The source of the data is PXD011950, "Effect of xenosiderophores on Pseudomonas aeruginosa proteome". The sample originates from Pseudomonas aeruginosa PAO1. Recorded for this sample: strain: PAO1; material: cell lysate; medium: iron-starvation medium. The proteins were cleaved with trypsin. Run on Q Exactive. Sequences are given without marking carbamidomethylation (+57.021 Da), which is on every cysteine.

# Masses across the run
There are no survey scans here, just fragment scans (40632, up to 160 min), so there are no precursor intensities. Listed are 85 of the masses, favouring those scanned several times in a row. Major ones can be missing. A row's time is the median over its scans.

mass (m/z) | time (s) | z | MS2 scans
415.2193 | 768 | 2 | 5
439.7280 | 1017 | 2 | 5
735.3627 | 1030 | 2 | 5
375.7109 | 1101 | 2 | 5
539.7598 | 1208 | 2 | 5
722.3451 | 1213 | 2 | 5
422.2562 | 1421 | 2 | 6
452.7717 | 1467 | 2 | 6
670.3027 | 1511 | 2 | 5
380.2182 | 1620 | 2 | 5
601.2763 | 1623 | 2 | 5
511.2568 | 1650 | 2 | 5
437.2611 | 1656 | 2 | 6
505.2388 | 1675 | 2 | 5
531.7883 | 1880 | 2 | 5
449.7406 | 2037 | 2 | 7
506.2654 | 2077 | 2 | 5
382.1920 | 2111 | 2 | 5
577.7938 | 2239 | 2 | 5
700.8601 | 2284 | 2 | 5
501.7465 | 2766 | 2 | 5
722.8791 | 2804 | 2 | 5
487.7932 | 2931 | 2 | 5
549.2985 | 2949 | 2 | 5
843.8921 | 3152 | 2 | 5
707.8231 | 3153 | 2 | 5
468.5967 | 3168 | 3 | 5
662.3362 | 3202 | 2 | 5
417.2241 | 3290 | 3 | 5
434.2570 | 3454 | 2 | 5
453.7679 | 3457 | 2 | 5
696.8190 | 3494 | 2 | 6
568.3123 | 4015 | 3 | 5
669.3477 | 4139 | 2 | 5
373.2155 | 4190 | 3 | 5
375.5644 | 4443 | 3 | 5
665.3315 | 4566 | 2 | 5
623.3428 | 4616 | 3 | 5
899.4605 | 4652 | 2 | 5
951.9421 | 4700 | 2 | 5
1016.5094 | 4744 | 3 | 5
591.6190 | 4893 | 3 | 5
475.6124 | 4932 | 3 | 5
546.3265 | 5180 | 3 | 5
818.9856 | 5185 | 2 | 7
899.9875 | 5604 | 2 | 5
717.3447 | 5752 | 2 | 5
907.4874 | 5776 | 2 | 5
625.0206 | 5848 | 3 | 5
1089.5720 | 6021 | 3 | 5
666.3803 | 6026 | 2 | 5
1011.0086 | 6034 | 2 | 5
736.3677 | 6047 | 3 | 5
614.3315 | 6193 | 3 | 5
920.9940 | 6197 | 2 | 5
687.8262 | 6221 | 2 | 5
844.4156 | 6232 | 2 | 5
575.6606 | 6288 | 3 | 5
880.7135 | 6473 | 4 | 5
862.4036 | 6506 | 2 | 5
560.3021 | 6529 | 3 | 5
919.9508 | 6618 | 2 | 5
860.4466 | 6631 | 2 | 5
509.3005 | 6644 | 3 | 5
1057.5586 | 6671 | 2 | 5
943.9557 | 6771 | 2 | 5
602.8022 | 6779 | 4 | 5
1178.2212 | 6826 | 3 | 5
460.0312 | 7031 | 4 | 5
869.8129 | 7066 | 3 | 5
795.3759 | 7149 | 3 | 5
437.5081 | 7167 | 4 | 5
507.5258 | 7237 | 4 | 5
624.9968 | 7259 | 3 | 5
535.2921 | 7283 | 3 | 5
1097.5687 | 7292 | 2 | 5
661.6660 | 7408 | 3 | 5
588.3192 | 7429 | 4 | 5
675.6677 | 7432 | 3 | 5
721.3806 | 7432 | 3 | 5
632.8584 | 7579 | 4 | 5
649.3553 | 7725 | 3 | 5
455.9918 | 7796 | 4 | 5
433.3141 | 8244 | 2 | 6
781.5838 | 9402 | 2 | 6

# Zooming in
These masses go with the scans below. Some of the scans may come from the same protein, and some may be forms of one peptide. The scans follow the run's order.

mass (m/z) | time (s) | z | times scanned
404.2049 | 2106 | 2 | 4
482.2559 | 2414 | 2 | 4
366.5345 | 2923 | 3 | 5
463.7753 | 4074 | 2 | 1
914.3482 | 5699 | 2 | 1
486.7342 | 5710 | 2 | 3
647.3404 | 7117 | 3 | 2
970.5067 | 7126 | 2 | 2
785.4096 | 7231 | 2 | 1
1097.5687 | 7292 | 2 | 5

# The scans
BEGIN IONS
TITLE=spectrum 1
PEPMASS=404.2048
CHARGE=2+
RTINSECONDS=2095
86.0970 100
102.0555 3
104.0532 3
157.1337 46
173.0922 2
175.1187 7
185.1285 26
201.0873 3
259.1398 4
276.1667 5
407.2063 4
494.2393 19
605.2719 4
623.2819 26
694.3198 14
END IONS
Peak annotations:
Imm-L/I: 86.0970
Imm-E: 102.0555
Imm-M: 104.0532
a_2+: 157.1337
int AE-CO: 173.0922
y_1+: 175.1187
b_2+: 185.1285
int AE: 201.0873
y_2-NH3+: 259.1398
y_2+: 276.1667
y_3+: 407.2063
y_4+: 494.2393
y_5-H2O+: 605.2719
y_5+: 623.2819
y_6+: 694.3198
Peptide: LAESMTR
Confidence in the match: 99%

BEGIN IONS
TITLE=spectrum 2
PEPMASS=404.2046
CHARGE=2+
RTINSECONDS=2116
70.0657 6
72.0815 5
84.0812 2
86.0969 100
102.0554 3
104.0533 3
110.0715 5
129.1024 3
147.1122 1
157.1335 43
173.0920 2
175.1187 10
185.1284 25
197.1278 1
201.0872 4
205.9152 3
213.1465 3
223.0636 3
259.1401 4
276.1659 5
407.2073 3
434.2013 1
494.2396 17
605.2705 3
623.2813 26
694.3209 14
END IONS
The same precursor as scan 1 and at about the same time. Recurring here: scan 1's b_2+, y_1+, y_2+, y_3+, y_4+, y_5+ and y_6+.
Peak annotations:
Imm-L/I: 86.0969
Imm-E: 102.0554
Imm-M: 104.0533
a_2+: 157.1335
int AE-CO: 173.0920
y_1+: 175.1187
b_2+: 185.1284
int AE: 201.0872
y_2-NH3+: 259.1401
y_2+: 276.1659
y_3+: 407.2073
y_4+: 494.2396
y_5-H2O+: 605.2705
y_5+: 623.2813
y_6+: 694.3209
Peptide: LAESMTR
Confidence in the match: 99%

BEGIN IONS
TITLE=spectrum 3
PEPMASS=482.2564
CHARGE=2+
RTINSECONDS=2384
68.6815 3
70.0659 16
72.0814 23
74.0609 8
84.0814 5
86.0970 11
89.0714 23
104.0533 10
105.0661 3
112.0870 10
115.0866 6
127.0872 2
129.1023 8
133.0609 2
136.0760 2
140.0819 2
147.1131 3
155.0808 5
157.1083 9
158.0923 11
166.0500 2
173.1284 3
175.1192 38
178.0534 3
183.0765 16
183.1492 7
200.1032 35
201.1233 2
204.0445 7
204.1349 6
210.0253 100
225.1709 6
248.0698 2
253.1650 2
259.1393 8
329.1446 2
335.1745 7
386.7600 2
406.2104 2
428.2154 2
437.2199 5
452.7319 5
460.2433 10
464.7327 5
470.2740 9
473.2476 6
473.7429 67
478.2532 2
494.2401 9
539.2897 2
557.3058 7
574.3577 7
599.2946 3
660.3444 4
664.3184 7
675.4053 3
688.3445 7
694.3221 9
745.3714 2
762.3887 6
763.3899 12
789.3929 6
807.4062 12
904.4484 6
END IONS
Against scan 1, this peptide measures about 156.10 Da heavier. Recurring here: scan 1's y_1+, y_4+ and y_6+.
Peak annotations:
Imm-T: 74.0609
Imm-L/I: 86.0970
Imm-M: 104.0533
Imm-R-NH3: 112.0870
y_1-H2O+: 157.1083
y_1-NH3+: 158.0923
y_1+: 175.1192
b_2-NH3+: 253.1650
y_2-NH3+: 259.1393
b_4+: 470.2740
p-H2O++: 473.2476
p-NH3++: 473.7429
y_4+: 494.2401
b_5-H2O+: 539.2897
b_5+: 557.3058
b_6+: 688.3445
y_6+: 694.3221
b_7+: 789.3929
y_7+: 807.4062
Peptide: RLAESMTR
Confidence in the match: 99%

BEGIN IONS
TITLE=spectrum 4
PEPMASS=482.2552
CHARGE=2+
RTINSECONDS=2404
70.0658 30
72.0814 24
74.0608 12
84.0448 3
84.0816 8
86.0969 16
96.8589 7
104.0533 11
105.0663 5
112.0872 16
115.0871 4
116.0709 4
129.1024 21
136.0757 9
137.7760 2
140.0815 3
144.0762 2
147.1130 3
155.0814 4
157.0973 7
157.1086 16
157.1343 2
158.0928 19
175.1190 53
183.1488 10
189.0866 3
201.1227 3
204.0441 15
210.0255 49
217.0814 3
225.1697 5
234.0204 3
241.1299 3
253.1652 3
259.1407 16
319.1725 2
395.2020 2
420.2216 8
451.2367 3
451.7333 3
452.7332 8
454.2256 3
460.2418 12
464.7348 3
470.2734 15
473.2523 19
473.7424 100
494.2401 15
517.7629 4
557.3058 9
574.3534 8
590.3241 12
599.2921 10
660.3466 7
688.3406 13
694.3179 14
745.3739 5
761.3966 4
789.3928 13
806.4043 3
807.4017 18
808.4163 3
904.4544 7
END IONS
Same precursor as scan 3 and at about the same time. Recurring here: that scan's b_4+, b_5+, b_6+, b_7+, y_1+, y_4+, y_6+ and y_7+.
Peak annotations:
Imm-T: 74.0608
Imm-E-H2O: 84.0448
Imm-L/I: 86.0969
Imm-M: 104.0533
Imm-R-NH3: 112.0872
y_1-H2O+: 157.1086
y_1-NH3+: 158.0928
y_1+: 175.1190
int ES-CO: 189.0866
int ES: 217.0814
b_2-NH3+: 253.1652
y_2-NH3+: 259.1407
b_7++: 395.2020
b_4+: 470.2734
p-H2O++: 473.2523
p-NH3++: 473.7424
y_4+: 494.2401
b_5+: 557.3058
a_6+: 660.3466
b_6+: 688.3406
y_6+: 694.3179
a_7+: 761.3966
b_7+: 789.3928
y_7+: 807.4017
Peptide: RLAESMTR
Confidence in the match: 99%

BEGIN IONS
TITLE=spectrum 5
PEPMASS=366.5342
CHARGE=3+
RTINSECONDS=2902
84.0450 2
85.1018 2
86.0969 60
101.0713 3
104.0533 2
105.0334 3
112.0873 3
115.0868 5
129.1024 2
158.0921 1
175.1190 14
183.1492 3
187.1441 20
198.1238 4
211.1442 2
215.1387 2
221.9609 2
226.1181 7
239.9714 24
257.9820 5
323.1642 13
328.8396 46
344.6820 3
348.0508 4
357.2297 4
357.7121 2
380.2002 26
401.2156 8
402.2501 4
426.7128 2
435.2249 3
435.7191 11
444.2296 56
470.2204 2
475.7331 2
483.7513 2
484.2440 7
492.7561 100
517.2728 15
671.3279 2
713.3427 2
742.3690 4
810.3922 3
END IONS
Peak annotations:
Imm-E-H2O: 84.0450
Imm-L/I: 86.0969
Imm-Q: 101.0713
Imm-M: 104.0533
Imm-R-NH3: 112.0873
y_1-NH3+: 158.0921
y_1+: 175.1190
a_2+: 183.1492
int PQ-CO: 198.1238
b_2+: 211.1442
int PQ: 226.1181
y_8+++: 328.8396
y_5++: 344.6820
y_6++: 380.2002
y_3+: 401.2156
y_7-H2O++: 435.2249
y_7-NH3++: 435.7191
y_7++: 444.2296
y_8-H2O++: 483.7513
y_8-NH3++: 484.2440
y_8++: 492.7561
y_5-NH3+: 671.3279
y_6-NH3+: 742.3690
Peptide: LPQAMRPER
Confidence in the match: 99%

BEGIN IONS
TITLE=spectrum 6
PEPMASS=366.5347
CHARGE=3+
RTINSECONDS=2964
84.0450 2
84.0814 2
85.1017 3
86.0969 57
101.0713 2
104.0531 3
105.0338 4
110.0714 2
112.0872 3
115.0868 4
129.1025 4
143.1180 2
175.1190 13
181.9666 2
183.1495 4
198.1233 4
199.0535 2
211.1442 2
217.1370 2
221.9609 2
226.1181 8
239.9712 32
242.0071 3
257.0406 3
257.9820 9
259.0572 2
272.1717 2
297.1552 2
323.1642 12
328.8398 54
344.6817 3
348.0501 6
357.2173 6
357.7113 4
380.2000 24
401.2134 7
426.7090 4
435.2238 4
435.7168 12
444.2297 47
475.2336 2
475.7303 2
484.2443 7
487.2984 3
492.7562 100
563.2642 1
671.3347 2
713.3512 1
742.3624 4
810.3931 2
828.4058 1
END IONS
Same precursor as scan 5. The peaks in common include that scan's b_2+, y_1+, y_3+, y_5++, y_6++, y_7++, y_8++ and y_8+++.
Peak annotations:
Imm-E-H2O: 84.0450
Imm-L/I: 86.0969
Imm-Q: 101.0713
Imm-M: 104.0531
Imm-R-NH3: 112.0872
y_1+: 175.1190
a_2+: 183.1495
int PQ-CO: 198.1233
b_2+: 211.1442
int PQ: 226.1181
int PQA: 297.1552
y_8+++: 328.8398
y_5++: 344.6817
y_6++: 380.2000
y_3+: 401.2134
y_7-H2O++: 435.2238
y_7-NH3++: 435.7168
y_7++: 444.2297
y_8-NH3++: 484.2443
y_8++: 492.7562
y_5-NH3+: 671.3347
y_6-NH3+: 742.3624
Peptide: LPQAMRPER
Confidence in the match: 99%

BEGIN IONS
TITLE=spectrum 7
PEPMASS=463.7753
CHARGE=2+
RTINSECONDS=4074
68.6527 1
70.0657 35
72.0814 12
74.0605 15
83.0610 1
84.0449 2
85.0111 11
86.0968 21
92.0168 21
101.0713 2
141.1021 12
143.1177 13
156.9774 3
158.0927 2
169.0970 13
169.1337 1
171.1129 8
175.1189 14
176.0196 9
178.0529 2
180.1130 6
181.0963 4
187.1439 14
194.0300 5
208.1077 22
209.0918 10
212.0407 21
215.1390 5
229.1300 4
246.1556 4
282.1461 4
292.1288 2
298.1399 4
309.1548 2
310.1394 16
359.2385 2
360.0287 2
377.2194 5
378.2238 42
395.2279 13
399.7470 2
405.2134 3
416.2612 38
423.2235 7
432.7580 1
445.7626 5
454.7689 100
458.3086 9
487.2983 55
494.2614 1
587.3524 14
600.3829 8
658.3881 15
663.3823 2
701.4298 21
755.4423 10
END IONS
Peak annotations:
Imm-P: 70.0657
Imm-T: 74.0605
Imm-Q-NH3: 84.0449
Imm-L/I: 86.0968
a_1+: 101.0713
int GL-CO: 143.1177
y_1-NH3+: 158.0927
int GL: 171.1129
y_1+: 175.1189
int TL-CO: 187.1439
b_2-H2O+: 208.1077
b_2-NH3+: 209.0918
int TL: 215.1390
y_2-NH3+: 229.1300
y_2+: 246.1556
b_3-H2O+: 309.1548
b_3-NH3+: 310.1394
y_3+: 359.2385
y_8++: 399.7470
y_4+: 416.2612
b_4-NH3+: 423.2235
p-H2O++: 454.7689
y_5+: 487.2983
b_5-NH3+: 494.2614
y_6+: 600.3829
b_7-H2O+: 663.3823
y_7+: 701.4298
Peptide: QPTLAGLAR
Confidence in the match: 99%

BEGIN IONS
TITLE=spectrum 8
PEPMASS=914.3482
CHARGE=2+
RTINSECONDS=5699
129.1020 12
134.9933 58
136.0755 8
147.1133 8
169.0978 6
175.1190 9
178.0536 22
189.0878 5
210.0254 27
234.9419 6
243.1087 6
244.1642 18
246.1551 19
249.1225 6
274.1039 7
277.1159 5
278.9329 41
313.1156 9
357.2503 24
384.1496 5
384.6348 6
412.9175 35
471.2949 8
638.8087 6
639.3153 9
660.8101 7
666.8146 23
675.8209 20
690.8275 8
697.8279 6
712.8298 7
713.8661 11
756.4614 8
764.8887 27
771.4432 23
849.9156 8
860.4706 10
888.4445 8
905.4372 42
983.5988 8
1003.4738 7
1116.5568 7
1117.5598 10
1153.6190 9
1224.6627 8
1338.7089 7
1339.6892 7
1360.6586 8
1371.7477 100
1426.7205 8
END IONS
Peak annotations: no ion series assigned
Peptide: unassigned

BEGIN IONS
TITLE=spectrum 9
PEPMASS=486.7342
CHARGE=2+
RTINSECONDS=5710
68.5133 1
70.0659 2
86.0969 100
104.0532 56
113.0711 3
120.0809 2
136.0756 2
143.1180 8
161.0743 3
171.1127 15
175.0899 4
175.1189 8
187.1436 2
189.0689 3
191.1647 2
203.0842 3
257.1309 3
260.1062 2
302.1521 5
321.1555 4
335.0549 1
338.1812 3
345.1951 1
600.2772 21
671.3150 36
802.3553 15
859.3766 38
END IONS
Peak annotations:
Imm-L/I: 86.0969
Imm-M: 104.0532
Imm-F: 120.0809
Imm-Y: 136.0756
a_2+: 143.1180
int GM-CO: 161.0743
b_2+: 171.1127
int MA-CO: 175.0899
y_1+: 175.1189
int GM: 189.0689
int MA: 203.0842
int GMA: 260.1062
b_3+: 302.1521
y_2-NH3+: 321.1555
y_2+: 338.1812
y_4+: 600.2772
y_5+: 671.3150
y_6+: 802.3553
y_7+: 859.3766
Peptide: LGMADFYR
Confidence in the match: 99%

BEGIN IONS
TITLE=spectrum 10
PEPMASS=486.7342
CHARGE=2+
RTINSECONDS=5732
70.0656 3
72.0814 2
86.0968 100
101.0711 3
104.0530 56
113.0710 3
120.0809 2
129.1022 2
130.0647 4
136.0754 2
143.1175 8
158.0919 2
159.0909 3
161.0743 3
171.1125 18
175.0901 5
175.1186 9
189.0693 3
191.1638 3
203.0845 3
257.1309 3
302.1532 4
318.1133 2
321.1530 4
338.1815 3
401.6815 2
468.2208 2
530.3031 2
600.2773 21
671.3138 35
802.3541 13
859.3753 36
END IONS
The same precursor as scan 9 and at about the same time. The peaks in common include scan 9's b_2+, b_3+, y_1+, y_2+, y_4+, y_5+, y_6+ and y_7+.
Peak annotations:
Imm-L/I: 86.0968
Imm-M: 104.0530
Imm-F: 120.0809
Imm-Y: 136.0754
a_2+: 143.1175
y_1-NH3+: 158.0919
int GM-CO: 161.0743
b_2+: 171.1125
int MA-CO: 175.0901
y_1+: 175.1186
int GM: 189.0693
int MA: 203.0845
b_3+: 302.1532
int MAD: 318.1133
y_2-NH3+: 321.1530
y_2+: 338.1815
y_6++: 401.6815
y_3-NH3+: 468.2208
y_4+: 600.2773
y_5+: 671.3138
y_6+: 802.3541
y_7+: 859.3753
Peptide: LGMADFYR
Confidence in the match: 99%

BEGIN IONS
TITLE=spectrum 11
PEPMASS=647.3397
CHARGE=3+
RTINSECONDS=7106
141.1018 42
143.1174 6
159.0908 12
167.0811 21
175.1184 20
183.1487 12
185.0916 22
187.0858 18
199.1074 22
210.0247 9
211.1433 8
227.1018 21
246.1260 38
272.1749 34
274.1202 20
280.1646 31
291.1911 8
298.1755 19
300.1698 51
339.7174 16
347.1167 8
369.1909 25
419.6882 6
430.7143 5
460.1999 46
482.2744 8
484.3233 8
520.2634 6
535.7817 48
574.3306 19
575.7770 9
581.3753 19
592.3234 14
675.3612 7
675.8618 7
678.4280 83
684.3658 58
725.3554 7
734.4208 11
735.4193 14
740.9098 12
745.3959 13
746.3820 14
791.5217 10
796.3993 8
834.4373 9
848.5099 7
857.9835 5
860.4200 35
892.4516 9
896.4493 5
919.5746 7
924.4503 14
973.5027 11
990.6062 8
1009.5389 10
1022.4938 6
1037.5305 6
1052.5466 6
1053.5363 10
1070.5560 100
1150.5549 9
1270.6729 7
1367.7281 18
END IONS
Peak annotations:
Imm-W: 159.0908
int PS-H2O: 167.0811
y_1+: 175.1184
int LP-CO: 183.1487
int PS: 185.0916
int LP: 211.1433
int CL-CO: 246.1260
a_2+: 272.1749
int CL: 274.1202
int LPS-H2O: 280.1646
int LPS: 298.1755
b_2+: 300.1698
int WC: 347.1167
y_8++: 430.7143
b_3+: 460.1999
y_10++: 535.7817
y_5+: 574.3306
y_11++: 592.3234
y_13-H2O++: 675.3612
y_13-H2O++ M+1: 675.8618
y_13++: 684.3658
y_14++: 740.9098
y_7+: 745.3959
y_8+: 860.4200
y_9+: 973.5027
y_10-H2O+: 1052.5466
y_10-NH3+: 1053.5363
y_10+: 1070.5560
y_12+: 1270.6729
y_13+: 1367.7281
Peptide: LWCLPSLPLN[Deamidated]GNGKVDR
Confidence in the match: 50%
Other possibilities: LWCLPSLPLNGN[Deamidated]GKVDR 45%

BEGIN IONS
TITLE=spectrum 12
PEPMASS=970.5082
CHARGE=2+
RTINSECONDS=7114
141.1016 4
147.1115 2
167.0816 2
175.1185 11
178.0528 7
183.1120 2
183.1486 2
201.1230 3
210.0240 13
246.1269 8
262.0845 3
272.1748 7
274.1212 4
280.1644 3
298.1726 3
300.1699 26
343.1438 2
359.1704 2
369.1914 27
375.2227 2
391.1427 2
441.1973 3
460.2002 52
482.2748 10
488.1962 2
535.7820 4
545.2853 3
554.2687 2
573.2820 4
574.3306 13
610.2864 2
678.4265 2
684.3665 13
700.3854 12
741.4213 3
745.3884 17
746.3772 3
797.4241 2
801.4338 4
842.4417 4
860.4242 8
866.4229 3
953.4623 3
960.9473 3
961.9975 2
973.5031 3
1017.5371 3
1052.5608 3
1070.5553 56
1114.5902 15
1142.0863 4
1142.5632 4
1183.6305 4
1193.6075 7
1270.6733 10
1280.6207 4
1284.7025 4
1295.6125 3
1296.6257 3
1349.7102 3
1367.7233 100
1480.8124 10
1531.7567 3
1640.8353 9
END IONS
Peak annotations:
y_1+: 175.1185
int SL-H2O: 183.1120
int SL: 201.1230
int CL-CO: 246.1269
a_2+: 272.1748
int CL: 274.1212
b_2+: 300.1699
b_3+: 460.2002
y_10++: 535.7820
a_4+: 545.2853
b_4+: 573.2820
y_5+: 574.3306
y_13++: 684.3665
y_7+: 746.3772
y_8+: 860.4242
p-NH3++: 961.9975
y_9+: 973.5031
y_10+: 1070.5553
y_11+: 1183.6305
y_12+: 1270.6733
y_13-H2O+: 1349.7102
y_13+: 1367.7233
y_14+: 1480.8124
y_15+: 1640.8353
Peptide: LWCLPSLPLNGN[Deamidated]GKVDR
Confidence in the match: 70%
Other possibilities: LWCLPSLPLN[Deamidated]GNGKVDR 30%

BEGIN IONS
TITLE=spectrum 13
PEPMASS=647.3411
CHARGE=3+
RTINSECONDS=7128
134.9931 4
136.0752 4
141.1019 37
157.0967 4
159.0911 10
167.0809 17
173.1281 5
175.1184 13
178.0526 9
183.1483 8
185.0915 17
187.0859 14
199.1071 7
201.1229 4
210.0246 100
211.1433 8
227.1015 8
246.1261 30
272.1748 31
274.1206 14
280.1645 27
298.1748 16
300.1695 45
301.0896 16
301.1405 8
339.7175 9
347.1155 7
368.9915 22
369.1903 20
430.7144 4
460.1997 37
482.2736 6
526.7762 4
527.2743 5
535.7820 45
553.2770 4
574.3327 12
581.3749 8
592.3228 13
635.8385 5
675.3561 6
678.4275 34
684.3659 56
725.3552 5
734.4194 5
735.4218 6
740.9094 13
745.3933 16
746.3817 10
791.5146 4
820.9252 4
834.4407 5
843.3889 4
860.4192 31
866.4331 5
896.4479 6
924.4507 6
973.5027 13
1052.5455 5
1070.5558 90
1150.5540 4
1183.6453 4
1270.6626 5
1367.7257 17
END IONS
Peak annotations:
int PS-CO: 157.0967
Imm-W: 159.0911
int PS-H2O: 167.0809
int SL-CO: 173.1281
y_1+: 175.1184
int LP-CO: 183.1483
int PS: 185.0915
int SL: 201.1229
int LP: 211.1433
int CL-CO: 246.1261
a_2+: 272.1748
int CL: 274.1206
int LPS-H2O: 280.1645
int LPS: 298.1748
b_2+: 300.1695
int WC: 347.1155
y_8++: 430.7144
b_3+: 460.1997
y_10-H2O++: 526.7762
y_10-H2O++ M+1: 527.2743
y_10++: 535.7820
y_5+: 574.3327
y_11++: 592.3228
y_12++: 635.8385
y_13-H2O++: 675.3561
y_13++: 684.3659
y_14++: 740.9094
y_7+: 745.3933
y_15++: 820.9252
y_8-NH3+: 843.3889
y_8+: 860.4192
y_9+: 973.5027
y_10-H2O+: 1052.5455
y_10+: 1070.5558
y_11+: 1183.6453
y_12+: 1270.6626
y_13+: 1367.7257
Peptide: LWCLPSLPLN[Deamidated]GNGKVDR
Confidence in the match: 70%
Other possibilities: LWCLPSLPLNGN[Deamidated]GKVDR 25%

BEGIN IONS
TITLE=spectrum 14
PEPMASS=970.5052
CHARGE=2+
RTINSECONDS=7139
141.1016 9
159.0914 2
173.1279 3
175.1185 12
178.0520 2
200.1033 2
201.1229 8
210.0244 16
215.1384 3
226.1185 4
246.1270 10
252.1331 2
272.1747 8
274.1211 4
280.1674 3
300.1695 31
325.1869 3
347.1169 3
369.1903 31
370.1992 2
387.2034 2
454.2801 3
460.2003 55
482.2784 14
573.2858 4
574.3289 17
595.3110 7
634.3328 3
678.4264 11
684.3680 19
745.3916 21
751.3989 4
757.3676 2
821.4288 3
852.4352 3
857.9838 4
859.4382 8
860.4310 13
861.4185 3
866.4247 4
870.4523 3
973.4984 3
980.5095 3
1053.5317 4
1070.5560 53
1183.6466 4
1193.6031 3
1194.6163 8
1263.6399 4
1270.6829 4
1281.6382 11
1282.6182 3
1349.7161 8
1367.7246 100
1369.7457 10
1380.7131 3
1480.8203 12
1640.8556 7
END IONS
Peak annotations:
Imm-W: 159.0914
int SL-CO: 173.1279
y_1+: 175.1185
int SL: 201.1229
int CL-CO: 246.1270
a_2+: 272.1747
int CL: 274.1211
b_2+: 300.1695
int WC: 347.1169
b_3+: 460.2003
b_4+: 573.2858
y_5+: 574.3289
y_13++: 684.3680
y_7+: 745.3916
b_6+: 757.3676
b_7-H2O+: 852.4352
y_8+: 860.4310
b_7+: 870.4523
y_9+: 973.4984
y_10-NH3+: 1053.5317
y_10+: 1070.5560
y_11+: 1183.6466
y_12+: 1270.6829
y_13-H2O+: 1349.7161
y_13+: 1367.7246
y_14+: 1480.8203
y_15+: 1640.8556
Peptide: LWCLPSLPLN[Deamidated]GNGKVDR
Confidence in the match: 85%
Other possibilities: LWCLPSLPLNGN[Deamidated]GKVDR 5%

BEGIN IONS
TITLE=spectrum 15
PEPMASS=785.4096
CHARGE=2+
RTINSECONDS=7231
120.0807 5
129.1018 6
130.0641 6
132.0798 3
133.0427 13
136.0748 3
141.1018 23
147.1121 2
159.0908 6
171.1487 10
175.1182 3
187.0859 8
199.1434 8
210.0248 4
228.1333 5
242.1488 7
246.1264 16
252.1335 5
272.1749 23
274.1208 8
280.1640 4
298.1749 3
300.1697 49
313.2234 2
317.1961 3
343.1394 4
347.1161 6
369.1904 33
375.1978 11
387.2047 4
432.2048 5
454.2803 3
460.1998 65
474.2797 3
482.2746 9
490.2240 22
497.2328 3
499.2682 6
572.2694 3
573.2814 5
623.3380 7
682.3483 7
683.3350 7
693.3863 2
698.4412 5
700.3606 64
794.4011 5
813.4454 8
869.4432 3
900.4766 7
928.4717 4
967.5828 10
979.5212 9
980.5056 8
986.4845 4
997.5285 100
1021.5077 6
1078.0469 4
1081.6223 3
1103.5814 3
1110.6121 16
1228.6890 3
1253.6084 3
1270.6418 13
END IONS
Compared with scan 14, the neutral mass is about 370.19 Da lighter. The peaks in common include scan 14's b_2+, b_3+ and b_4+. Moved by the same mass: scan 14's y_7+ to 375.1978 (y_4+ here), y_10+ to 700.3606 (y_7+ here), y_11+ to 813.4454 (y_8+ here), y_12+ to 900.4766 (y_9+ here), y_13+ to 997.5285 (y_10+ here).
Peak annotations:
y_1-H2O+: 129.1018
Imm-C(cam): 133.0427
y_1+: 147.1121
Imm-W: 159.0908
int CL-CO: 246.1264
a_2+: 272.1749
int CL: 274.1208
int LPS-H2O: 280.1640
int LPS: 298.1749
b_2+: 300.1697
int WC: 347.1161
y_4+: 375.1978
a_3+: 432.2048
b_3+: 460.1998
y_5+: 490.2240
int PLN[Deamidated]GN: 497.2328
y_10++: 499.2682
b_4+: 573.2814
int PSLPLN[Deamidated]: 623.3380
y_7-NH3+: 683.3350
y_7+: 700.3606
y_8+: 813.4454
y_9+: 900.4766
y_10-H2O+: 979.5212
y_10-NH3+: 980.5056
y_10+: 997.5285
y_11+: 1110.6121
y_12-NH3+: 1253.6084
y_12+: 1270.6418
Peptide: LWCLPSLPLN[Deamidated]GNGK
Confidence in the match: 98%

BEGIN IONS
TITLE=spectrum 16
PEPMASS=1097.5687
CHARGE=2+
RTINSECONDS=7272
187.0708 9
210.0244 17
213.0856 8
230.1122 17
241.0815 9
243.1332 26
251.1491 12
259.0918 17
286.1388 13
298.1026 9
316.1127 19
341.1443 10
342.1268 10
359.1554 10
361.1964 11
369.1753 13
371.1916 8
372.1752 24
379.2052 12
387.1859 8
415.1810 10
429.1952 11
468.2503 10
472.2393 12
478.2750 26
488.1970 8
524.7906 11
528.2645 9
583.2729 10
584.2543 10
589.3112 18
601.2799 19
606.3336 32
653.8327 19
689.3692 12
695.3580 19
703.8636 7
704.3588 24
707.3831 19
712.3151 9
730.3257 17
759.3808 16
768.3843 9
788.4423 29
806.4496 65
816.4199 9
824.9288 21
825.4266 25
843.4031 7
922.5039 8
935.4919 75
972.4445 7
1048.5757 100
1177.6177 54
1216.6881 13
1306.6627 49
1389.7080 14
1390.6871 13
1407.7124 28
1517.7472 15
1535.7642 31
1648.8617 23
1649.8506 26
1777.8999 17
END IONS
Peak annotations:
int EG: 187.0708
int QT: 230.1122
int EE-H2O: 241.0815
int EI: 243.1332
b_2+: 251.1491
int EE: 259.0918
int EGV: 286.1388
int EEG-H2O: 298.1026
int EEG: 316.1127
int ETQ-H2O: 341.1443
int ETQ: 359.1554
b_3-H2O+: 361.1964
int QLE: 371.1916
int EIE: 372.1752
b_3+: 379.2052
int EEGV: 415.1810
int LEEG: 429.1952
int ETQL: 472.2393
b_4+: 478.2750
int EETQ: 488.1970
b_9++: 524.7906
y_5-H2O+: 528.2645
b_10++: 589.3112
b_5+: 606.3336
b_11++: 653.8327
b_6-H2O+: 689.3692
b_12-H2O++: 695.3580
b_12++: 704.3588
b_6+: 707.3831
b_13-H2O++: 759.3808
b_13++: 768.3843
b_7-H2O+: 788.4423
b_7+: 806.4496
b_14-NH3++: 816.4199
b_14++: 824.9288
b_14++ M+1: 825.4266
b_8+: 935.4919
b_9+: 1048.5757
b_10+: 1177.6177
b_11+: 1306.6627
b_12-H2O+: 1389.7080
b_12-NH3+: 1390.6871
b_12+: 1407.7124
b_13-H2O+: 1517.7472
b_13+: 1535.7642
b_14+: 1648.8617
b_15+: 1777.8999
Peptide: HLQVQTVEIEETQLEEGVL
Confidence in the match: 99%

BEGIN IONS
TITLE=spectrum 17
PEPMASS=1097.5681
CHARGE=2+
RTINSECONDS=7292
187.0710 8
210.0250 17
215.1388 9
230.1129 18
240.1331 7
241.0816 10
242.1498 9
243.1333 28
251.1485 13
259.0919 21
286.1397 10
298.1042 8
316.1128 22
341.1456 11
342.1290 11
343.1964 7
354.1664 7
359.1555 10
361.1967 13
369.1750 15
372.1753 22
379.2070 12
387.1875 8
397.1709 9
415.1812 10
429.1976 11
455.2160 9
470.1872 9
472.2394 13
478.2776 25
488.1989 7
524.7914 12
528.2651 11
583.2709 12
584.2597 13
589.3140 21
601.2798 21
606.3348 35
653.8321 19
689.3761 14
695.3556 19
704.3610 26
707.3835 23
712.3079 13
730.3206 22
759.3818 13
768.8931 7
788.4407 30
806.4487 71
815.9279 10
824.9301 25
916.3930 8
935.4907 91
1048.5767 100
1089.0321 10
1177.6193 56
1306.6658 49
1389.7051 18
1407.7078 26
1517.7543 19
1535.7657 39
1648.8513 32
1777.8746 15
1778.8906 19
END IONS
Same precursor as scan 16 and at about the same time. The peaks in common include that scan's b_11+, b_11++, b_12+, b_12++, b_13+, b_14+, b_14++ and b_15+.
Peak annotations:
int EG: 187.0710
int EI-CO: 215.1388
int QT: 230.1129
int EE-H2O: 241.0816
int LQ: 242.1498
int EI: 243.1333
b_2+: 251.1485
int EE: 259.0919
int EGV: 286.1397
int EEG-H2O: 298.1042
int EEG: 316.1128
int ETQ-H2O: 341.1456
int TQL: 343.1964
int EIE-H2O: 354.1664
int ETQ: 359.1555
b_3-H2O+: 361.1967
int EIE: 372.1753
b_3+: 379.2070
int EEGV: 415.1812
int LEEG: 429.1976
int ETQL: 472.2394
b_4+: 478.2776
int EETQ: 488.1989
b_9++: 524.7914
y_5-H2O+: 528.2651
b_10++: 589.3140
b_5+: 606.3348
b_11++: 653.8321
b_6-H2O+: 689.3761
b_12-H2O++: 695.3556
b_12++: 704.3610
b_6+: 707.3835
b_13-H2O++: 759.3818
b_7-H2O+: 788.4407
b_7+: 806.4487
b_14-H2O++: 815.9279
b_14++: 824.9301
b_8+: 935.4907
b_9+: 1048.5767
b_10+: 1177.6193
b_11+: 1306.6658
b_12-H2O+: 1389.7051
b_12+: 1407.7078
b_13-H2O+: 1517.7543
b_13+: 1535.7657
b_14+: 1648.8513
b_15+: 1777.8746
b_15+ M+1: 1778.8906
Peptide: HLQVQTVEIEETQLEEGVL
Confidence in the match: 99%

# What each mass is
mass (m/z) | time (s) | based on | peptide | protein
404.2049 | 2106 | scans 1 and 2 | LAESMTR | pchE
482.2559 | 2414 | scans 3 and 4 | RLAESMTR | pchE
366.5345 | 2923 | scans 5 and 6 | LPQAMRPER | pchE
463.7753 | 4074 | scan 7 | QPTLAGLAR | pchE
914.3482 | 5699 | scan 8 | unknown | -
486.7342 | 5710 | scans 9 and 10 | LGMADFYR | pchE
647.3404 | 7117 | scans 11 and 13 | LWCLPSLPLN[Deamidated]GNGKVDR (site uncertain) | pchE
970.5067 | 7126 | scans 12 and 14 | LWCLPSLPLN[Deamidated]GNGKVDR (site uncertain) | pchE
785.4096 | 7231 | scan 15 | LWCLPSLPLN[Deamidated]GNGK | pchE
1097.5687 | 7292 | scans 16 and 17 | HLQVQTVEIEETQLEEGVL | pchE

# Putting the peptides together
- Scans 1, 2, 3, 4, 5, 6, 7, 9, 10, 11, 12, 13, 14, 15, 16 and 17: 8 peptides of Pyochelin synthetase PchE (pchE, G3XCV2). These scans cover residues 1303-1328, 1330-1337 and 1403-1438 of its 1438 residues.